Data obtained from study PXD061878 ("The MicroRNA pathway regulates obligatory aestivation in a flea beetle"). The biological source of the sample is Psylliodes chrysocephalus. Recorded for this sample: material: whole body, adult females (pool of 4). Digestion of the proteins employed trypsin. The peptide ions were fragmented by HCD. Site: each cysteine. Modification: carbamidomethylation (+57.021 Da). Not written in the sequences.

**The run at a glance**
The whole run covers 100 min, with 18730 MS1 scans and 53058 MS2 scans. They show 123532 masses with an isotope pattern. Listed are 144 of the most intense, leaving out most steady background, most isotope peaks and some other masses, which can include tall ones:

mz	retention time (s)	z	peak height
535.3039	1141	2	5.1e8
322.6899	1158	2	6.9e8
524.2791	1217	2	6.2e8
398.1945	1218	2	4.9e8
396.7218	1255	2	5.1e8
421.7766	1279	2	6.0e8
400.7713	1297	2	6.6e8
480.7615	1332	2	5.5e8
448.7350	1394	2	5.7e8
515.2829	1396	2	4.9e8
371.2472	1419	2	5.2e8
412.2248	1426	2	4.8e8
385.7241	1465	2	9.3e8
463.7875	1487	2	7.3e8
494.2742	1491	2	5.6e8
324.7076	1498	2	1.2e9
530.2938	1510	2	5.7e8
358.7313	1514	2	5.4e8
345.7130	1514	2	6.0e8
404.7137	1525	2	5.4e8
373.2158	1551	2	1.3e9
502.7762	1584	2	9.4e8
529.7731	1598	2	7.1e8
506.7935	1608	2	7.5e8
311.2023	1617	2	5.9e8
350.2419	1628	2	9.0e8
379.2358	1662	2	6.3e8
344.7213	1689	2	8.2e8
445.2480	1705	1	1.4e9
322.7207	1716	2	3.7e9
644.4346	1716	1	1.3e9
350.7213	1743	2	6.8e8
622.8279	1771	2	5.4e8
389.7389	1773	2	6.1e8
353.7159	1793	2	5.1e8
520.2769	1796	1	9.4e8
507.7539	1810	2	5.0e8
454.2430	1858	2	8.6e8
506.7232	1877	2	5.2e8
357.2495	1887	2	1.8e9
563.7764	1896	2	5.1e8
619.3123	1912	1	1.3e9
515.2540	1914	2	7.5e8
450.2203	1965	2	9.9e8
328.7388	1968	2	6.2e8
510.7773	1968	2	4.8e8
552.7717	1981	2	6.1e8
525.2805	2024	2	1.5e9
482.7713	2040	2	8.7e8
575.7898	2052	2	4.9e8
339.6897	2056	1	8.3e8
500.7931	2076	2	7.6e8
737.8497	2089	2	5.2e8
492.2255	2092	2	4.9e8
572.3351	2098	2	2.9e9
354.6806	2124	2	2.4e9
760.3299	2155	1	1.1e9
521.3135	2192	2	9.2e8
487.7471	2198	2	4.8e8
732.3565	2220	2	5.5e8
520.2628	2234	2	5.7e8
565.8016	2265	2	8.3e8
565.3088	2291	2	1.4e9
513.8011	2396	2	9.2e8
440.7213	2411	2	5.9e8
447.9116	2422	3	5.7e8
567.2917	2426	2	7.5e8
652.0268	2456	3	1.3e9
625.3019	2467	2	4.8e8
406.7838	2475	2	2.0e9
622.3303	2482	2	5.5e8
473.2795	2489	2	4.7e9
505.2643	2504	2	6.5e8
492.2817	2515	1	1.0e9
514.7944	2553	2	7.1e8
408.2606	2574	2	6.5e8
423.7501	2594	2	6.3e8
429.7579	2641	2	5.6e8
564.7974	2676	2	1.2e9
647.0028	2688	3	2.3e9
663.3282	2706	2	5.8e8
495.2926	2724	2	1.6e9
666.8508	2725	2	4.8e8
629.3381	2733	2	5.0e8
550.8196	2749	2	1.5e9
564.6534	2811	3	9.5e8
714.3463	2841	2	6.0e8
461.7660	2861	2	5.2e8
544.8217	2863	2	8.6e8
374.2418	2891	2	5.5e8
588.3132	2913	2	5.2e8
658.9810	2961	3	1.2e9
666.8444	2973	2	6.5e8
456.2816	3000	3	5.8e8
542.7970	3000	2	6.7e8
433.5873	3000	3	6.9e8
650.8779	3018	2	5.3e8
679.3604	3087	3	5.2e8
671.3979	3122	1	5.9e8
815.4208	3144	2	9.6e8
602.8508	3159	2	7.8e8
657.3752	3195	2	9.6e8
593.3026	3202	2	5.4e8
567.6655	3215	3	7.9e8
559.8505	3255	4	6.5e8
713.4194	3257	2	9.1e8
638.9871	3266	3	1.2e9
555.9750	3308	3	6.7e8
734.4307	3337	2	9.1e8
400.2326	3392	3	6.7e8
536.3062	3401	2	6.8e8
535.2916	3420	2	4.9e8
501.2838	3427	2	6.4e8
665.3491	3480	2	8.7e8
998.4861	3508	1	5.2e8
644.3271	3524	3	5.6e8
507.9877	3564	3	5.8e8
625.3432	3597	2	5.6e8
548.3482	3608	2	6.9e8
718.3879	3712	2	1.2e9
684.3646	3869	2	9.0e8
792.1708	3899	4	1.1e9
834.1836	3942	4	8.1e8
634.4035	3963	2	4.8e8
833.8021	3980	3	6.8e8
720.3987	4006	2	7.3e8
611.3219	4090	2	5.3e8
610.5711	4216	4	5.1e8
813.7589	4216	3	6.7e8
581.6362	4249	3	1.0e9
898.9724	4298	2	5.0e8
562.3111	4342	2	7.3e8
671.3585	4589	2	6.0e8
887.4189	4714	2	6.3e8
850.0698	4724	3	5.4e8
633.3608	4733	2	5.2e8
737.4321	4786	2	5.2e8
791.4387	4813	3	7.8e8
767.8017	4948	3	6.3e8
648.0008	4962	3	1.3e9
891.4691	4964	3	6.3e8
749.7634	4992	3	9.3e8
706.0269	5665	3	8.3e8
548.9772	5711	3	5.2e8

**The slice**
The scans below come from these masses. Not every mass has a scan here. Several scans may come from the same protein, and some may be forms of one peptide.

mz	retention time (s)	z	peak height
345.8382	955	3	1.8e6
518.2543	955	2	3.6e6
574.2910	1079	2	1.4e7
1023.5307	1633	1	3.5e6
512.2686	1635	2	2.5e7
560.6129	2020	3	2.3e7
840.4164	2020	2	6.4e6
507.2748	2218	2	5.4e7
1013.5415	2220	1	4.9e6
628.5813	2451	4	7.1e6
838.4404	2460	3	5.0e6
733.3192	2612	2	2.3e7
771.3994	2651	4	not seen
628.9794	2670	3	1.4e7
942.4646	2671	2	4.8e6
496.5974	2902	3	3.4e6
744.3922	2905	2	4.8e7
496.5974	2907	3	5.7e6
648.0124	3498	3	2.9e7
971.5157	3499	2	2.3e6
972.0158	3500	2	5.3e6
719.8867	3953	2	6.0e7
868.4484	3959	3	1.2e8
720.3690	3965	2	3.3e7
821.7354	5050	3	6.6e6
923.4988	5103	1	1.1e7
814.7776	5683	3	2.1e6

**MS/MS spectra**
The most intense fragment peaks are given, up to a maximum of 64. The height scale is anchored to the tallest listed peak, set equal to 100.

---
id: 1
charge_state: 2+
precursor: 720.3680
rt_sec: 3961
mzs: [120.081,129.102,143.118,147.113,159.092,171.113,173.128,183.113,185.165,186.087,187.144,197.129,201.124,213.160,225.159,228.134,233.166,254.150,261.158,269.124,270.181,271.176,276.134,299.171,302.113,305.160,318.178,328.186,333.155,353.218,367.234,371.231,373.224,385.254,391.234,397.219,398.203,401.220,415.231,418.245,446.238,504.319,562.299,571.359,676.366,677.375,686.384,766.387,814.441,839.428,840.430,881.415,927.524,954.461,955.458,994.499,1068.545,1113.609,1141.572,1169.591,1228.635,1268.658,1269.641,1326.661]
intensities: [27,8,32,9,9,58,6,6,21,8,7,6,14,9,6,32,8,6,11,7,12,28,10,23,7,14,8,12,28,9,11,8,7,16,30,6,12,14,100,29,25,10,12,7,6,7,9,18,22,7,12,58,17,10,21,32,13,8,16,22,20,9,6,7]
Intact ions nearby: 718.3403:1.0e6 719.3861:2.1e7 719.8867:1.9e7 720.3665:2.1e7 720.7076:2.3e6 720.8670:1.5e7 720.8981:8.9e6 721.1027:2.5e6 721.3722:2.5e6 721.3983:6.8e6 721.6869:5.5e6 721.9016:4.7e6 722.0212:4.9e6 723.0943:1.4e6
Assigned peaks: y1 +K 147.113 | y2 +N 261.158 | y3 +G 318.178 | y4 +P 415.231 | y5 +F 562.299 | y7 +GF 766.387 | y8 +N[Deamidated] 881.415 | y9 +L 994.499 | y10 +F 1141.572 | y13 +GGA 1326.661 | b2 +IG 171.113 | b3 +G 228.134 | b4 +A 299.171 | b5 +F 446.238 | y1-H2O 129.102 | y4-H2O 397.219 | y4-NH3 398.203 | a2 143.118 | a4 271.176 | a5 418.245 | int. GGA 186.087 | int. PGN 269.124 | int. GAF 276.134 | int. GGAF 333.155 | imm F 120.081
Proposed peptides: {"IGGAFLN[Deamidated]GFFPGNK": "almost certain"}
Source protein: Aspartate aminotransferase (PSYICH_LOCUS13423, A0A9P0D3T5)

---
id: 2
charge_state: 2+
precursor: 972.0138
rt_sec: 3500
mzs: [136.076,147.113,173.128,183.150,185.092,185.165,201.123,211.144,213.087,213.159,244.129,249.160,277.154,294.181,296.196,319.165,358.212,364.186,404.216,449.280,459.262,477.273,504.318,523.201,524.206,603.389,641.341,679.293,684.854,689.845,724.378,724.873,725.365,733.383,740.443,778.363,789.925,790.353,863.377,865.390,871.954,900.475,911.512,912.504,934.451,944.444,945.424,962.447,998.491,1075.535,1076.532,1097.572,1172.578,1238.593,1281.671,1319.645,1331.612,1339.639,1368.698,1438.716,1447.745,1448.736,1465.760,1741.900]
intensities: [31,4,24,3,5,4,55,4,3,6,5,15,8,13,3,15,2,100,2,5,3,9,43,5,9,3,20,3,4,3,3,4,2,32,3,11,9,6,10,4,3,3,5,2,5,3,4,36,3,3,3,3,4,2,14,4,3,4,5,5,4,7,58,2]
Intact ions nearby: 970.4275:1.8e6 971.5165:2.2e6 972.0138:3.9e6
Assigned peaks: y1 +K 147.113 | y2 +F 294.181 | y4 +PI 504.318 | y5 +V 603.389 | y6 +H 740.443 | y8 +GN 911.512 | y11 +PSW 1281.671 | y11++ 641.341 | y12 +S 1368.698 | y12++ 684.854 | y13 +P 1465.760 | y13++ 733.383 | y14++ +L 789.925 | y15 +Y 1741.900 | b2 +TV 201.123 | b3 +Y 364.186 | b4 +L 477.273 | b12 1339.639 | b13 +V 1438.716 | y2-NH3 277.154 | y13-H2O 1447.745 | y13-NH3 1448.736 | y13-H2O++ 724.378 | y13-NH3++ 724.873 | b4-H2O 459.262 | a2 173.128 | int. LP-CO 183.150 | int. PS 185.092 | int. LP 211.144 | int. PIF 358.212 | int. PSWGNH 679.293 | imm Y 136.076
Proposed peptides: {"TVYLPSPSWGNHVPIFK isolated at M+1": "almost certain"}
Source protein: Aspartate aminotransferase (PSYICH_LOCUS13423, A0A9P0D3T5)

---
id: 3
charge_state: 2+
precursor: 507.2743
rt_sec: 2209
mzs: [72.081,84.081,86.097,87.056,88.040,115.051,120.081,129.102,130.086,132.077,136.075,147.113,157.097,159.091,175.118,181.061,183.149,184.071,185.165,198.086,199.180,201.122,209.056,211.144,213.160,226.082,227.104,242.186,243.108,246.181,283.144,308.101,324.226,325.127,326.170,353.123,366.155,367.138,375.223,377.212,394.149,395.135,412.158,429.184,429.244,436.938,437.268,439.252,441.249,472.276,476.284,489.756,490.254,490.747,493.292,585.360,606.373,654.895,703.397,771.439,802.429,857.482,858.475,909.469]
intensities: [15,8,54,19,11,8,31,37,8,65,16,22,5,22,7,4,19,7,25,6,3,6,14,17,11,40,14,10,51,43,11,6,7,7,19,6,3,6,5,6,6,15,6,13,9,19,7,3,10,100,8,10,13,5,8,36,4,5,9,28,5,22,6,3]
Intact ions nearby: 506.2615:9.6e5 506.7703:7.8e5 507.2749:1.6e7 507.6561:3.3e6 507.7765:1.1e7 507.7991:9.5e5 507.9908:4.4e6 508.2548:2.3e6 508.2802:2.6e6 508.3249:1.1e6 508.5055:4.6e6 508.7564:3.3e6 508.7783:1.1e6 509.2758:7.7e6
Assigned peaks: y1 +K 147.113 | y2 +V 246.181 | y3 +E 375.223 | y4 +P 472.276 | y5 +L 585.360 | y6 +W 771.439 | b2 +NQ 243.108 | b3 +W 429.184 | y1-H2O 129.102 | y1-NH3 130.086 | y7-H2O++ 441.249 | b2-NH3 226.082 | b3-NH3 412.158 | a1 87.056 | int. LP-CO 183.149 | int. LP 211.144 | int. PE 227.104 | int. PEV 326.170 | int. LPEV 439.252 | imm V 72.081 | imm K-NH3 84.081 | imm L/I 86.097 | imm W 159.091
Proposed peptides: {"NQWLPEVK": "almost certain"}
Source protein: Aspartate aminotransferase (PSYICH_LOCUS13423, A0A9P0D3T5)

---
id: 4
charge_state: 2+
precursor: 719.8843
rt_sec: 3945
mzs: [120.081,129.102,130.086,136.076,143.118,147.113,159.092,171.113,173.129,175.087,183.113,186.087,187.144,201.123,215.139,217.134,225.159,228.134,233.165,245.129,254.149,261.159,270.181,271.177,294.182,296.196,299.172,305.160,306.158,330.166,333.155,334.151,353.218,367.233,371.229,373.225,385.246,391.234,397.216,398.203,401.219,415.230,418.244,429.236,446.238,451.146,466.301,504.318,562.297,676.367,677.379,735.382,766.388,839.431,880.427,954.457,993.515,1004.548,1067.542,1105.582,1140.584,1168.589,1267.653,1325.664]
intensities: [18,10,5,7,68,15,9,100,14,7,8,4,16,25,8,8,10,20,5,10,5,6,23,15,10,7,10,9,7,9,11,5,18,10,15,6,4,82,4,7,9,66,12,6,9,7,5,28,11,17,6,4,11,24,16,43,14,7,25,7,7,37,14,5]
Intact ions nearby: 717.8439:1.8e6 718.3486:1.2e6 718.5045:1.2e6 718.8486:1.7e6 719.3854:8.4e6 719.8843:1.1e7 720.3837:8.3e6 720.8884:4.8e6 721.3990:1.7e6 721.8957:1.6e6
Relative to scan 1, this peptide measures about 0.97 Da lighter. The peaks in common include scan 1's b3, b4, b5, y1, y2, y4, y5 and y7. Shifted by that mass: scan 1's y8 to 880.427, y9 to 993.515, y10 to 1140.584.
Assigned peaks: y1 +K 147.113 | y2 +N 261.159 | y4 +PG 415.230 | y5 +F 562.297 | y7 +GF 766.388 | y8 +N 880.427 | y9 +L 993.515 | y10 +F 1140.584 | y13 +GGA 1325.664 | b2 +IG 171.113 | b3 +G 228.134 | b4 +A 299.172 | b5 +F 446.238 | y1-H2O 129.102 | y1-NH3 130.086 | y4-H2O 397.216 | y4-NH3 398.203 | a2 143.118 | a4 271.177 | a5 418.244 | int. GGA 186.087 | int. GGAF 333.155 | imm F 120.081
Proposed peptides: {"IGGAFLNGFFPGNK": "highly likely"}
Source protein: Aspartate aminotransferase (PSYICH_LOCUS13423, A0A9P0D3T5)

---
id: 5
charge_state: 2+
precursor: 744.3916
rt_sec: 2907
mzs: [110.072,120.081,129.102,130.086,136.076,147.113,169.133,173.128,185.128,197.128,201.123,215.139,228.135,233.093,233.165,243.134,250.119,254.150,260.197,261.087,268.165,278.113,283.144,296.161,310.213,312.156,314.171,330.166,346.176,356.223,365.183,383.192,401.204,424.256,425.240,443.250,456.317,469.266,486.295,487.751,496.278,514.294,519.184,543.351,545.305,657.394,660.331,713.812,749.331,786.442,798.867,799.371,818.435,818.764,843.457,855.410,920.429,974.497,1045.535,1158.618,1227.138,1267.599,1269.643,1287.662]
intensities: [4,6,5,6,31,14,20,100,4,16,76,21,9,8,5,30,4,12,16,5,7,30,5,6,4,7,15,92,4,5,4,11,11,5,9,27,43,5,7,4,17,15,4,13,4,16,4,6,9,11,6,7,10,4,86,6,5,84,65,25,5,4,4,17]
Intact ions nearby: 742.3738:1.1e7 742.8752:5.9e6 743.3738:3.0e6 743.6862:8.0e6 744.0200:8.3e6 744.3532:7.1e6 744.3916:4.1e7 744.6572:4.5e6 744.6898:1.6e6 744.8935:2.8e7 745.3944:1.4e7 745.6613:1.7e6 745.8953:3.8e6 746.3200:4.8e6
Assigned peaks: y1 +K 147.113 | y2 +L 260.197 | y4 +PV 456.317 | y5 +S 543.351 | y6 +N 657.394 | y7 +E 786.442 | y8 +G 843.457 | y9 +M 974.497 | y9++ 487.751 | y10 +A 1045.535 | y11 +L 1158.618 | y12 +E 1287.662 | b2 +SI 201.123 | b3 +E 330.166 | b4 +L 443.250 | y1-H2O 129.102 | y1-NH3 130.086 | y12-H2O 1269.643 | b3-H2O 312.156 | b4-H2O 425.240 | b5-H2O 496.278 | a2 173.128 | int. PV-CO 169.133 | int. LA 185.128 | int. PV 197.128 | int. IE-CO 215.139 | int. IE 243.134 | int. ELA-H2O 296.161 | int. PVL 310.213 | int. ELA 314.171
Proposed peptides: {"SIELAMGENSPVLK": "almost certain"}
Source protein: Aspartate aminotransferase (PSYICH_LOCUS13423, A0A9P0D3T5)

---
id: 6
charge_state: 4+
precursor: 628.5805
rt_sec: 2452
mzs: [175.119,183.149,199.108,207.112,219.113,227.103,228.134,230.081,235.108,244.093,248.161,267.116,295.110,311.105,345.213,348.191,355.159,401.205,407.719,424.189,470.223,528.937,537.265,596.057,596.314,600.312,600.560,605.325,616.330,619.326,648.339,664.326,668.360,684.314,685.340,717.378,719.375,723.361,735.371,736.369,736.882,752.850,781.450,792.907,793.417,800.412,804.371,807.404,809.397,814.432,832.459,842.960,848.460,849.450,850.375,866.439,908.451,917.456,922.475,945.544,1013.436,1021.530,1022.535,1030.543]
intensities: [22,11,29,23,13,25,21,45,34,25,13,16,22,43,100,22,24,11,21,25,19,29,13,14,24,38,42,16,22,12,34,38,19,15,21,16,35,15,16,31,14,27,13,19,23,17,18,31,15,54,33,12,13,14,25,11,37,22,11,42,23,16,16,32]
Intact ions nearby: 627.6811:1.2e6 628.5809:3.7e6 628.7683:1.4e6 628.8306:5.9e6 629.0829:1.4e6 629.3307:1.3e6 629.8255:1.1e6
Assigned peaks: y2 +TK 248.161 | y3 +P 345.213 | y6 +GVD 616.330 | y7 +T 717.378 | y8 +P 814.432 | y8++ 407.719 | y14++ 752.850 | y15++ +L 809.397 | y17++ +IL 922.475 | y19++ +SI 1022.535 | y22++++ +PEQ 600.312 | b6 668.360 | b7 +I 781.450 | b15++ 849.450 | b5-H2O 537.265 | a2 183.149 | int. PEQ 355.159 | int. PTGVD 470.223 | y22++++ iso1 600.560
Proposed peptides: {"IPEQSIILLHACAHNPTGVDPTK": "almost certain"}
Source protein: Aspartate aminotransferase (PSYICH_LOCUS13423, A0A9P0D3T5)
Apparently also in the isolation window: YM[Oxidation]ILAPATMTK, charge 2, m/z 628.33; its peaks: b2 311.105 | b3 424.189 | y6 648.339 | y7 719.375 | y8 832.459 | y9 945.544

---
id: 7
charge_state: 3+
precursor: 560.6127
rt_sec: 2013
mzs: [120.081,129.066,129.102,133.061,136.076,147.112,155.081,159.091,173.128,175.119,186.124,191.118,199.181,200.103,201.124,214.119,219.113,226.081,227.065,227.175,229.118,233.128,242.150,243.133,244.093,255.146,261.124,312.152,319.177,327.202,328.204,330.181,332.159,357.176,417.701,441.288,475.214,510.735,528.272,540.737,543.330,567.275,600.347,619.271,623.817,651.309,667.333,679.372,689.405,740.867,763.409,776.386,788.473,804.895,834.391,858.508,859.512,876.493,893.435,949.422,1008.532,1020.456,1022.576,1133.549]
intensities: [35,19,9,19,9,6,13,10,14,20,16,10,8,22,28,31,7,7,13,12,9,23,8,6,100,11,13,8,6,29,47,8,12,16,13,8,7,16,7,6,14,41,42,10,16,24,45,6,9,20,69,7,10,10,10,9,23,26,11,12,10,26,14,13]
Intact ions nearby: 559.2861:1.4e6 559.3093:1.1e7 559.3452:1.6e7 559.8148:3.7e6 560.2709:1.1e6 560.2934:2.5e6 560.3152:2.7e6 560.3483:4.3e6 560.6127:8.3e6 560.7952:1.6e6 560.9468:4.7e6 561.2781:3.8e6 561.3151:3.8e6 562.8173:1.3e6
Assigned peaks: y1 +R 175.119 | y5 619.271 | y7 +SK 834.391 | y7++ 417.701 | y8 +D 949.422 | y8++ 475.214 | y9 +A 1020.456 | y9++ 510.735 | y10 +I 1133.549 | y10++ 567.275 | y11++ +I 623.817 | y12++ +S 667.333 | y13++ +F 740.867 | y14++ +A 776.386 | y15++ +G 804.895 | b2 +AG 129.066 | b3 +A 200.103 | imm F 120.081
Proposed peptides: {"AGAFSIIADSKEEADR": "almost certain"}
Source protein: Aspartate aminotransferase (PSYICH_LOCUS13423, A0A9P0D3T5)

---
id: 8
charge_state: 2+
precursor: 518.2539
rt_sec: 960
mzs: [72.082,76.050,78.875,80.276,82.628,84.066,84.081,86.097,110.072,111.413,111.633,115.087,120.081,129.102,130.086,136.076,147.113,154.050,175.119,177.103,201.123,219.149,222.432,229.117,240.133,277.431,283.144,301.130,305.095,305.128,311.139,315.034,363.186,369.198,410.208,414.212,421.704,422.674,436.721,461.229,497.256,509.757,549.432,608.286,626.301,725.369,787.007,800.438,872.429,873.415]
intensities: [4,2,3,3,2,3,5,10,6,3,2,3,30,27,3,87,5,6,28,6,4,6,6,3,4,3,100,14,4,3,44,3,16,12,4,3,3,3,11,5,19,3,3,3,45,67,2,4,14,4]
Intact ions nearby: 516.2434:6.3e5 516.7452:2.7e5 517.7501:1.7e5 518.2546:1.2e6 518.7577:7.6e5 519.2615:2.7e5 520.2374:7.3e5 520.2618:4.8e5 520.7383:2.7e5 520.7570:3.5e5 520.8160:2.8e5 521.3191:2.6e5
Assigned peaks: y1 +R 175.119 | y3 +GH 369.198 | y4 +Q 497.256 | y5 +E 626.301 | y6 +V 725.369 | y6++ 363.186 | y7 +F 872.429 | y7++ 436.721 | b2 +YF 311.139 | b3 +V 410.208 | y5-H2O 608.286 | a2 283.144 | int. VE-CO 201.123 | int. VE 229.117 | imm V 72.082 | imm H 110.072 | imm F 120.081 | imm Y 136.076
Proposed peptides: {"YFVEQGHR": "almost certain"}
Source protein: Aspartate aminotransferase (PSYICH_LOCUS13423, A0A9P0D3T5)

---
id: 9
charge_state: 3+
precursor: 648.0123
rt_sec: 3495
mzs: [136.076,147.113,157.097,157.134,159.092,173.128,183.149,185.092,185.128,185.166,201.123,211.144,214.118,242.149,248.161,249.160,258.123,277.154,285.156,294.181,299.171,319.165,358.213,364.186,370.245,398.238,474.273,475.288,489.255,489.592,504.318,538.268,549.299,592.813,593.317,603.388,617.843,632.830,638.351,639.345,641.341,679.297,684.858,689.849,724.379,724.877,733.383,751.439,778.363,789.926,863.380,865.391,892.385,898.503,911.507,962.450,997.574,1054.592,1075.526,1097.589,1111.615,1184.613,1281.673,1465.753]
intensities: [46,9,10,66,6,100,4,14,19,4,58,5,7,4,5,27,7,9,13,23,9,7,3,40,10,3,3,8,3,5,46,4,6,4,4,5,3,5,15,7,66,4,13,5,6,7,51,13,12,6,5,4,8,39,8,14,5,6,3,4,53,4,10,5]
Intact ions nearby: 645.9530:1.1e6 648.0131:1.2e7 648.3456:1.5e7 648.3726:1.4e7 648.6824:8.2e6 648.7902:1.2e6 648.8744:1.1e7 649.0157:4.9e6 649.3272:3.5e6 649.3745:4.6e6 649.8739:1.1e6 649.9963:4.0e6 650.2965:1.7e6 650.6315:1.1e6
Assigned peaks: y1 +K 147.113 | y2 +F 294.181 | y4 +PI 504.318 | y5 +V 603.388 | y8 +GNH 911.507 | y9 +W 1097.589 | y9++ 549.299 | y10 +S 1184.613 | y10++ 592.813 | y11 +P 1281.673 | y11++ 641.341 | y12++ +S 684.858 | y13 +P 1465.753 | y13++ 733.383 | y14++ +L 789.926 | b2 +TV 201.123 | b3 +Y 364.186 | y2-NH3 277.154 | y11-NH3++ 632.830 | y13-H2O++ 724.379 | y13-NH3++ 724.877 | a2 173.128 | int. PS-CO 157.097 | int. LP-CO 183.149 | int. PS 185.092 | int. LP 211.144 | int. PIF 358.213 | int. PSWGNH 679.297 | imm Y 136.076 | imm W 159.092 | y10++ iso1 593.317
Proposed peptides: {"TVYLPSPSWGNHVPIFK": "almost certain"}
Source protein: Aspartate aminotransferase (PSYICH_LOCUS13423, A0A9P0D3T5)
Apparently also in the isolation window: AIGGVFLYNITK, charge 2, m/z 648.37; its peaks: b2 185.128 | b3 242.149 | y2 248.161 | b4 299.171 | b5 398.238 | y4 475.288 | y5 638.351 | y6 751.439 | y7 898.503 | y8 997.574 | y9 1054.592 | y10 1111.615

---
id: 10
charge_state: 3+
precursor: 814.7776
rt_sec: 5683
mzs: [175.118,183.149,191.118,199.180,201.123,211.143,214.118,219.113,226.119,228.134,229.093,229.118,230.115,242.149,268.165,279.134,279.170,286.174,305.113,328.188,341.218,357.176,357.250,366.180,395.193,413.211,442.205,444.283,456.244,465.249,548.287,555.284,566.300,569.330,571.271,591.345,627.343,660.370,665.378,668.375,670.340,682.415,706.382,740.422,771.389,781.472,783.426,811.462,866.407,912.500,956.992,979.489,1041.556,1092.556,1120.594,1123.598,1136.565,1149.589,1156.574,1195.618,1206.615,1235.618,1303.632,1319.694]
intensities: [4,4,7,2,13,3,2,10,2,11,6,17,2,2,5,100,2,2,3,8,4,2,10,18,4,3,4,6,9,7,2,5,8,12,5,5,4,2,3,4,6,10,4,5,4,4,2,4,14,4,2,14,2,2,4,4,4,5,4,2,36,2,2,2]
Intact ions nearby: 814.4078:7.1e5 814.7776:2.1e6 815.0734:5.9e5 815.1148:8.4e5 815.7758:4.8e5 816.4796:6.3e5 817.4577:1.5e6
Assigned peaks: y3 +PLK 357.250 | y4 +S 444.283 | y5 +F 591.345 | y6 +D 706.382 | y7 +C 866.407 | y8 +I 979.489 | y9 +I 1092.556 | y10 +G 1149.589 | y11 +G 1206.615 | y12 +I 1319.694 | b2 +DL 229.118 | b3 +V 328.188 | b4 +Q 456.244 | b5 +L 569.330 | b6 +I 682.415 | b7 +V 781.472 | b10 +NNN 1123.598 | y10-H2O++ 566.300 | b6-NH3 665.378 | a2 201.123 | int. PL-CO 183.149 | int. PL 211.143 | int. VN 214.118 | int. VQ 228.134 | int. NN 229.093 | int. QL 242.149 | int. LVQ 341.218 | int. VNNN 442.205
Proposed peptides: {"DLVQLIVNNNIGGIICDFSPLK": "almost certain"}
Source protein: Deoxyribodipyrimidine photo-lyase (PSYICH_LOCUS2678, A0A9P0G6E3)

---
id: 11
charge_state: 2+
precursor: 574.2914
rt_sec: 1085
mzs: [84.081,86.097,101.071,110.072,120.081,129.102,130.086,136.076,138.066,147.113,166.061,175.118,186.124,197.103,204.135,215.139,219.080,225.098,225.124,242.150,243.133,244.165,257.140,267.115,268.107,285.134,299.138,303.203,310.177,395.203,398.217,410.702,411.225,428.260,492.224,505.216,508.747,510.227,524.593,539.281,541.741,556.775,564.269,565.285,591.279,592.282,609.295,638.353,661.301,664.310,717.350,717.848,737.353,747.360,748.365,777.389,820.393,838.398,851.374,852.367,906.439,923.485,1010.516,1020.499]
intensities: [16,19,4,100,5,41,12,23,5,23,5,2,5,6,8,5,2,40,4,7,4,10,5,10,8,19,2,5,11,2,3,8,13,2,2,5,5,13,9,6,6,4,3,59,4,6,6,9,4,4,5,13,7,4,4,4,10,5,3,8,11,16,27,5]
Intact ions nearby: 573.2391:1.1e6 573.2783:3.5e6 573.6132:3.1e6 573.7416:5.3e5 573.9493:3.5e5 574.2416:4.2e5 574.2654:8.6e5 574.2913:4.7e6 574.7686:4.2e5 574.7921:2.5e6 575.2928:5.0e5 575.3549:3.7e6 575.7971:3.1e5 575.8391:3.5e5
Assigned peaks: y1 +K 147.113 | y2 +Y 310.177 | y3 +T 411.225 | y4 +Q 539.281 | y5 +V 638.353 | y8 +GLD 923.485 | y9 +S 1010.516 | b2 +HS 225.098 | b4 +GL 395.203 | b5 +D 510.227 | b6 +V 609.295 | b7 +Q 737.353 | b8 +T 838.398 | y1-H2O 129.102 | y1-NH3 130.086 | b5-H2O 492.224 | b6-H2O 591.279 | b8-H2O 820.393 | b8-H2O++ 410.702 | a2 197.103 | precursor-H2O++ 565.285 | imm K-NH3 84.081 | imm L/I 86.097 | imm Q 101.071 | imm H 110.072 | imm Y 136.076
Proposed peptides: {"HSGLDVQTYK": "almost certain"}
Source protein: Aspartate aminotransferase (PSYICH_LOCUS13423, A0A9P0D3T5)

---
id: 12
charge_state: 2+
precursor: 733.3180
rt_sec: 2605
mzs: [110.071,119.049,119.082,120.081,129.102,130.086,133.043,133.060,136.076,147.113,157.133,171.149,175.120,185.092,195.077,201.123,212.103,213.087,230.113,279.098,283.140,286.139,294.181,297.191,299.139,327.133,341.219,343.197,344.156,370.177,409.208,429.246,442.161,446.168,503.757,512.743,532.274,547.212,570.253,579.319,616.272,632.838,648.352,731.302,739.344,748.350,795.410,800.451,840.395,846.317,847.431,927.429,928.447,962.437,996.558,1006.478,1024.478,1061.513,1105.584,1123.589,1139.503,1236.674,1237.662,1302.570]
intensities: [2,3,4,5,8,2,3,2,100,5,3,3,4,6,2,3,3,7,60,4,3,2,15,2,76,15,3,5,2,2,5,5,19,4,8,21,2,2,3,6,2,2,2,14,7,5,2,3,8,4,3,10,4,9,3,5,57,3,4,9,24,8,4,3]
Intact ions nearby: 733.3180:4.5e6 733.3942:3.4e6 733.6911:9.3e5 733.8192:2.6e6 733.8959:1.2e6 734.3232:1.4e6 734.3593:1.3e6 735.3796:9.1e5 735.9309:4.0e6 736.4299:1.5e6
Assigned peaks: y1 +K 147.113 | y2 +F 294.181 | y3 +D 409.208 | y5 +GL 579.319 | y6 +C 739.344 | y6++ 370.177 | y7 +T 840.395 | y8 +S 927.429 | y9 +P 1024.478 | y9++ 512.743 | y10 +D 1139.503 | y10++ 570.253 | y11 +Y 1302.570 | b2 +YY 327.133 | b3 +D 442.161 | y1-H2O 129.102 | y1-NH3 130.086 | y9-H2O 1006.478 | a2 299.139 | int. PS 185.092 | int. DP 213.087 | int. YD 279.098 | int. PST 286.139 | int. PSTC 446.168 | int. PSTCGL 616.272 | imm F 120.081 | imm C(cam) 133.043 | imm Y 136.076
Proposed peptides: {"YYDPSTCGLDFK": "almost certain"}
Source protein: Aspartate aminotransferase (PSYICH_LOCUS13423, A0A9P0D3T5)

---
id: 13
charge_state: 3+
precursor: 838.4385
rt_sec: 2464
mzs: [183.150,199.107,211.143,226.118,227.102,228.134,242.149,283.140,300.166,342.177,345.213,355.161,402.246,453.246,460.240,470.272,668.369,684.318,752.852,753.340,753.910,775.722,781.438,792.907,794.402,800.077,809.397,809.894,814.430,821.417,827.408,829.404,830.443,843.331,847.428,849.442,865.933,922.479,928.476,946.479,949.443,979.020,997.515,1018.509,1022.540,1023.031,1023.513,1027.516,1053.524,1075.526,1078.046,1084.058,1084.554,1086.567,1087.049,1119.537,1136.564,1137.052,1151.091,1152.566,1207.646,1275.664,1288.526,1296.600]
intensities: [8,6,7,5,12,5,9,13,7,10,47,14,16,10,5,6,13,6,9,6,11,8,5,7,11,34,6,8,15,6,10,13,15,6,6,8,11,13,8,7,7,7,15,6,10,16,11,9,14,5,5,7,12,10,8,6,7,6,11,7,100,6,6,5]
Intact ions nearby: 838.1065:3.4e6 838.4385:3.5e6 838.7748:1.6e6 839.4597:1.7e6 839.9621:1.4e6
Assigned peaks: y3 +PTK 345.213 | y4 +D 460.240 | y8 814.430 | y9 +N 928.476 | y11 +AH 1136.564 | y12 +C 1296.600 | y13++ +A 684.318 | y14++ +H 752.852 | y15++ +L 809.397 | y16++ +L 865.933 | y17++ +I 922.479 | y18++ +I 979.020 | y19++ +S 1022.540 | y20++ +Q 1086.567 | y21++ +E 1151.091 | y22+++ +P 800.077 | b2 +IP 211.143 | b6 668.369 | b7 +I 781.438 | b15++ 849.442 | b20++ 1084.058 | y11-NH3 1119.537 | y20-NH3++ 1078.046 | b20-NH3++ 1075.526 | a2 183.150 | int. PEQ 355.161 | y15++ iso1 809.894 | b20++ iso1 1084.554
Proposed peptides: {"IPEQSIILLHACAHNPTGVDPTK isolated at M+2": "almost certain"}
Source protein: Aspartate aminotransferase (PSYICH_LOCUS13423, A0A9P0D3T5)

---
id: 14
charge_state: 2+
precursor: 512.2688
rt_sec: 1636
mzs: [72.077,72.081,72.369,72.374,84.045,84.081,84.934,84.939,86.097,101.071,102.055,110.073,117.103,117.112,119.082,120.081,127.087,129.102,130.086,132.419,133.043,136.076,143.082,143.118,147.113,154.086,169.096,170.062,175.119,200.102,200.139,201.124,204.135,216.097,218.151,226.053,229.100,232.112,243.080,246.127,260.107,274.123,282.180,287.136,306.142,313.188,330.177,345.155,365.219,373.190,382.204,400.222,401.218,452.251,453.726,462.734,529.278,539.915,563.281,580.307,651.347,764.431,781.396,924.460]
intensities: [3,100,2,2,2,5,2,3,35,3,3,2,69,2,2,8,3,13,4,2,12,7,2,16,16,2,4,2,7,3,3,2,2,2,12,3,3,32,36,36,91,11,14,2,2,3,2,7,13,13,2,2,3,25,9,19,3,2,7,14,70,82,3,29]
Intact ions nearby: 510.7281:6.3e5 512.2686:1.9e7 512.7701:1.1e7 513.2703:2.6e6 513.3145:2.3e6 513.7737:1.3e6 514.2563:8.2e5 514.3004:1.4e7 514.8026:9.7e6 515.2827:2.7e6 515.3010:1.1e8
Assigned peaks: y1 +K 147.113 | y2 +A 218.151 | y3 +F 365.219 | y4 +S 452.251 | y5 +Q 580.307 | y6 +A 651.347 | y7 +L 764.431 | y8 +C 924.460 | y8++ 462.734 | b2 +VC 260.107 | b3 +L 373.190 | y1-H2O 129.102 | y1-NH3 130.086 | y2-H2O 200.139 | y2-NH3 201.124 | y5-NH3 563.281 | y8-H2O++ 453.726 | a2 232.112 | int. AQ 200.102 | int. QS 216.097 | int. CL-CO 246.127 | int. CL 274.123 | int. AQS 287.136 | int. LAQ 313.188 | int. LAQS 400.222 | imm V 72.081 | imm Q-NH3 84.045 | imm K-NH3 84.081 | imm L/I 86.097 | imm Q 101.071 | imm F 120.081 | imm C(cam) 133.043
Proposed peptides: {"VCLAQSFAK": "almost certain"}
Source protein: Aspartate aminotransferase (PSYICH_LOCUS13423, A0A9P0D3T5)

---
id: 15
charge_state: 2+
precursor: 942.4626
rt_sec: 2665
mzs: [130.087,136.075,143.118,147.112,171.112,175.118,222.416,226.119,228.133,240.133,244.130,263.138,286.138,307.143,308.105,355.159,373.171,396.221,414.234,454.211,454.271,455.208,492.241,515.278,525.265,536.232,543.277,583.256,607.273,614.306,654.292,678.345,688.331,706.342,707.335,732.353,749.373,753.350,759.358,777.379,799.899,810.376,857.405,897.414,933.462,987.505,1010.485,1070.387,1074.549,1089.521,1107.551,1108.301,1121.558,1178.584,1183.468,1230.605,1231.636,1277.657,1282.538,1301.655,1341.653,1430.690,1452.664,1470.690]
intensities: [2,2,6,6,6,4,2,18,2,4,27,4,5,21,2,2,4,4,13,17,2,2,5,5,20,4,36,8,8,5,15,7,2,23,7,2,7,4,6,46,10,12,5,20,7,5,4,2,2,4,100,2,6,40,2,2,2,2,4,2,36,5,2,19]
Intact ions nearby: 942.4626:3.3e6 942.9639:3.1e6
Assigned peaks: y1 +K 147.112 | y2 +C 307.143 | y3 +F 454.211 | y4 +E 583.256 | y5 +A 654.292 | y6 +V 753.350 | y7 +G 810.376 | y8 +S 897.414 | y9 +I 1010.485 | y10 +P 1107.551 | y11 +A 1178.584 | y12 +Y 1341.653 | y13 +E 1470.690 | y14++ +K 799.899 | y15++ +D 857.405 | b2 +GL 171.112 | b3 +D 286.138 | b4 +K 414.234 | b5 +E 543.277 | b6 +Y 706.342 | b7 +A 777.379 | b9 +PI 987.505 | b10 +S 1074.549 | b13 +GVA 1301.655 | b14 +E 1430.690 | y1-NH3 130.087 | y10-H2O 1089.521 | y13-H2O 1452.664 | b4-H2O 396.221 | b5-H2O 525.265 | b6-H2O 688.331 | b7-H2O 759.358 | b14-NH3++ 707.335 | a2 143.118 | a5 515.278 | a6 678.345 | precursor-H2O++ 933.462 | int. GVA 228.133 | int. DK 244.130 | int. FC 308.105 | int. DKE-H2O 355.159 | int. DKE 373.171 | int. KEYA 492.241 | int. DKEY 536.232 | imm Y 136.075
Proposed peptides: {"GLDKEYAPISGVAEFCK": "almost certain"}
Source protein: Aspartate aminotransferase (PSYICH_LOCUS13423, A0A9P0D3T5)

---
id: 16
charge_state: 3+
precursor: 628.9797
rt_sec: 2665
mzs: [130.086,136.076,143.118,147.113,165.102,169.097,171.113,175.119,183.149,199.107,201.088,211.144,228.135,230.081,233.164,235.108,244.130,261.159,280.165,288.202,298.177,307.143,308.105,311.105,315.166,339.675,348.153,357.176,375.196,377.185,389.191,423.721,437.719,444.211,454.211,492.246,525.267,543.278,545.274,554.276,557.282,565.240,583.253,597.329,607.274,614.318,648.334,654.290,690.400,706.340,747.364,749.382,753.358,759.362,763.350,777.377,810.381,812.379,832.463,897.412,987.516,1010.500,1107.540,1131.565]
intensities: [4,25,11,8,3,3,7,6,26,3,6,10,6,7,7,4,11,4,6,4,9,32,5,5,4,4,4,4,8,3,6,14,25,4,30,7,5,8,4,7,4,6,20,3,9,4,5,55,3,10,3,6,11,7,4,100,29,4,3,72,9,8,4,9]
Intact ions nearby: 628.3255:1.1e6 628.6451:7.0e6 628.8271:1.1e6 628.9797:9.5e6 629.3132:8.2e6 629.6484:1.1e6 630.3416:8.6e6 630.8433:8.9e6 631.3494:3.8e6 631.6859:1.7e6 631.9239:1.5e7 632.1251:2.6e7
Assigned peaks: y1 +K 147.113 | y2 +C 307.143 | y3 +F 454.211 | y4 +E 583.253 | y5 +A 654.290 | y6 +V 753.358 | y6++ 377.185 | y7 +G 810.381 | y8 +S 897.412 | y9 +I 1010.500 | y10 +P 1107.540 | y10++ 554.276 | b2 +GL 171.113 | b5 +DKE 543.278 | b6 +Y 706.340 | b7 +A 777.377 | b7++ 389.191 | b8++ +P 437.719 | b9 +I 987.516 | b11 +SG 1131.565 | y1-NH3 130.086 | y4-H2O 565.240 | y10-H2O++ 545.274 | b4-NH3++ 199.107 | b5-H2O 525.267 | b7-H2O 759.362 | b11-H2O++ 557.282 | a2 143.118 | a7 749.382 | int. AP 169.097 | int. PI-CO 183.149 | int. AE 201.088 | int. PI 211.144 | int. GVA 228.135 | int. YA 235.108 | int. DK 244.130 | int. PIS-H2O 280.165 | int. PIS 298.177 | int. FC 308.105 | int. SGVA 315.166 | int. AEF 348.153 | int. GVAE 357.176 | int. KEYA 492.246 | imm Y 136.076
Proposed peptides: {"GLDKEYAPISGVAEFCK isolated at M+1": "almost certain"}
Source protein: Aspartate aminotransferase (PSYICH_LOCUS13423, A0A9P0D3T5)

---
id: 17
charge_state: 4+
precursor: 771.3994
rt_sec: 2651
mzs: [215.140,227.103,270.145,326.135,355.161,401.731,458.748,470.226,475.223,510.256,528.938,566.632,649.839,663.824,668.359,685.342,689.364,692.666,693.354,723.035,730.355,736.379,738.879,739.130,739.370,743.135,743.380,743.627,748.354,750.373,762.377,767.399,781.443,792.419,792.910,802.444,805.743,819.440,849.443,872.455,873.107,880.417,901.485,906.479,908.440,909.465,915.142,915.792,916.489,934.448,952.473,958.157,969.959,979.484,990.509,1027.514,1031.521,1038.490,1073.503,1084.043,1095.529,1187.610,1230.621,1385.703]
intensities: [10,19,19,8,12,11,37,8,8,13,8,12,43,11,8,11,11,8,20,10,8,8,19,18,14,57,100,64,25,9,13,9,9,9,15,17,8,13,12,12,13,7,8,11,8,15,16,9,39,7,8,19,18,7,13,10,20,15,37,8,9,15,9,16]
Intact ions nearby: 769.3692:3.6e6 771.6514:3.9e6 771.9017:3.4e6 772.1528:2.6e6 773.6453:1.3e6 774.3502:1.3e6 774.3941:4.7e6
Against scan 6, the neutral mass is about 571.28 Da heavier. Recurring here: that scan's b6, b7 and b15++. Shifted by that mass, divided by the ion's charge: that scan's y2 to 819.440 (y6 here), y3 to 916.489 (y7 here), y6 to 1187.610 (y10 here), y8 to 1385.703 (y12 here), y8++ to 693.354 (y12++ here).
Assigned peaks: y6 819.440 | y7 +P 916.489 | y7++ 458.748 | y8 +D 1031.521 | y10 +GV 1187.610 | y12 +PT 1385.703 | y12++ 693.354 | y13++ +N 750.373 | y16++ +CAH 934.448 | y17++ +A 969.959 | y18++ +H 1038.490 | y18+++ 692.666 | y19+++ +L 730.355 | y21+++ +IL 805.743 | y23+++ +SI 872.455 | y24+++ +Q 915.142 | y25+++ +E 958.157 | y26+++ +P 990.509 | b6 668.359 | b7 +I 781.443 | b14++ 792.419 | b15++ +N 849.443 | b15+++ 566.632 | b20++ 1084.043 | b20+++ 723.035 | b26+++ 979.484 | int. PEQ 355.161 | int. PTGVD 470.226
Proposed peptides: {"IPEQSIILLHACAHNPTGVDPTKEQWK": "almost certain"}
Source protein: Aspartate aminotransferase (PSYICH_LOCUS13423, A0A9P0D3T5)

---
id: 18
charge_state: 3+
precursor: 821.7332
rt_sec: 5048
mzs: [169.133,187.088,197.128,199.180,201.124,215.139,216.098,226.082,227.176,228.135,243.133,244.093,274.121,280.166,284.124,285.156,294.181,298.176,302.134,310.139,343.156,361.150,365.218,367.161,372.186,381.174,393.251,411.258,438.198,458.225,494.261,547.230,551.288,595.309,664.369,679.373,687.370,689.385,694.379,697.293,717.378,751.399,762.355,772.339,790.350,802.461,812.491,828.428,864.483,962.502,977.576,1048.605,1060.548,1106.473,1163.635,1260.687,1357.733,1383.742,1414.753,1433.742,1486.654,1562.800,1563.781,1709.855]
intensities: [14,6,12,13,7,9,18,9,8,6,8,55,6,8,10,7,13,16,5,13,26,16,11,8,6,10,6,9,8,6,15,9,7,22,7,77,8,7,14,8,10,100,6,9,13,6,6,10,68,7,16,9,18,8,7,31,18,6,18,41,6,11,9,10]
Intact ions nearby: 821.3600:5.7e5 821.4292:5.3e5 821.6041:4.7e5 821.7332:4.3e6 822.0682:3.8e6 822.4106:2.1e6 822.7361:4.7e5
Assigned peaks: y2 +FK 294.181 | y3 +A 365.218 | y4 +E 494.261 | y5 +T 595.309 | y6 +V 694.379 | y7 +G 751.399 | y8 +L 864.483 | y9 +I 977.576 | y10 +A 1048.605 | y11 +D 1163.635 | y12 +P 1260.687 | y13 +P 1357.733 | y13++ 679.373 | y14 +G 1414.753 | b3 +SSW 361.150 | b4 +W 547.230 | b7 +SGV 790.350 | b10 +QMG 1106.473 | b14 1486.654 | y16-H2O++ 828.428 | b7-H2O 772.339 | a7 762.355 | int. IL-CO 199.180 | int. VT 201.124 | int. IL 227.176 | int. VQ 228.135 | int. SW 274.121 | int. PDA 284.124 | int. GVQ 285.156 | int. TEA 302.134 | int. PPD 310.139 | int. GPPD 367.161 | int. SGVQ 372.186 | int. PPDA 381.174
Proposed peptides: {"SSWWSGVQMGPPDAILGVTEAFK": "highly likely"}
Source protein: Aspartate aminotransferase (PSYICH_LOCUS13423, A0A9P0D3T5)

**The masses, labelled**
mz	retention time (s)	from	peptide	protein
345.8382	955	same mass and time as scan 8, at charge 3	YFVEQGHR	Aspartate aminotransferase (A0A9P0D3T5)
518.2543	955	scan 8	YFVEQGHR	Aspartate aminotransferase (A0A9P0D3T5)
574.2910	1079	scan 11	HSGLDVQTYK	Aspartate aminotransferase (A0A9P0D3T5)
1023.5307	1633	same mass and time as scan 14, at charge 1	VCLAQSFAK	Aspartate aminotransferase (A0A9P0D3T5)
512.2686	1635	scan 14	VCLAQSFAK	Aspartate aminotransferase (A0A9P0D3T5)
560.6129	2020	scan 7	AGAFSIIADSKEEADR	Aspartate aminotransferase (A0A9P0D3T5)
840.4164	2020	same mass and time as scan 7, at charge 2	AGAFSIIADSKEEADR	Aspartate aminotransferase (A0A9P0D3T5)
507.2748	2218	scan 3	NQWLPEVK	Aspartate aminotransferase (A0A9P0D3T5)
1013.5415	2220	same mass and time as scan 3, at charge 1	NQWLPEVK	Aspartate aminotransferase (A0A9P0D3T5)
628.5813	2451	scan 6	IPEQSIILLHACAHNPTGVDPTK	Aspartate aminotransferase (A0A9P0D3T5)
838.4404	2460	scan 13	IPEQSIILLHACAHNPTGVDPTK isolated at M+2	Aspartate aminotransferase (A0A9P0D3T5)
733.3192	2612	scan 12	YYDPSTCGLDFK	Aspartate aminotransferase (A0A9P0D3T5)
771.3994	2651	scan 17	IPEQSIILLHACAHNPTGVDPTKEQWK	Aspartate aminotransferase (A0A9P0D3T5)
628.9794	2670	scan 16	GLDKEYAPISGVAEFCK isolated at M+1	Aspartate aminotransferase (A0A9P0D3T5)
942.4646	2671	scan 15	GLDKEYAPISGVAEFCK	Aspartate aminotransferase (A0A9P0D3T5)
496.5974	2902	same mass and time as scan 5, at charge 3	SIELAMGENSPVLK	Aspartate aminotransferase (A0A9P0D3T5)
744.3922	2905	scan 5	SIELAMGENSPVLK	Aspartate aminotransferase (A0A9P0D3T5)
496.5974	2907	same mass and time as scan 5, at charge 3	SIELAMGENSPVLK	Aspartate aminotransferase (A0A9P0D3T5)
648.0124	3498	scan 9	TVYLPSPSWGNHVPIFK	Aspartate aminotransferase (A0A9P0D3T5)
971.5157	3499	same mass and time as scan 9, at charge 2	TVYLPSPSWGNHVPIFK	Aspartate aminotransferase (A0A9P0D3T5)
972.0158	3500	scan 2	TVYLPSPSWGNHVPIFK isolated at M+1	Aspartate aminotransferase (A0A9P0D3T5)
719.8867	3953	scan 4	IGGAFLNGFFPGNK	Aspartate aminotransferase (A0A9P0D3T5)
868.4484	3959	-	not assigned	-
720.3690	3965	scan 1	IGGAFLN[Deamidated]GFFPGNK	Aspartate aminotransferase (A0A9P0D3T5)
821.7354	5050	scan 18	SSWWSGVQMGPPDAILGVTEAFK	Aspartate aminotransferase (A0A9P0D3T5)
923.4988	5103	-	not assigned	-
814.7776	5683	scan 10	DLVQLIVNNNIGGIICDFSPLK	Deoxyribodipyrimidine photo-lyase (A0A9P0G6E3)

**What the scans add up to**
- Scans 1, 2, 3, 4, 5, 6, 7, 8, 9, 11, 12, 13, 14, 15, 16, 17 and 18: 13 peptides of Aspartate aminotransferase (PSYICH_LOCUS13423, A0A9P0D3T5). These scans cover residues 24-46, 85-101, 103-116, 134-186, 195-221, 257-273, 282-297 and 332-339 of its 424 residues.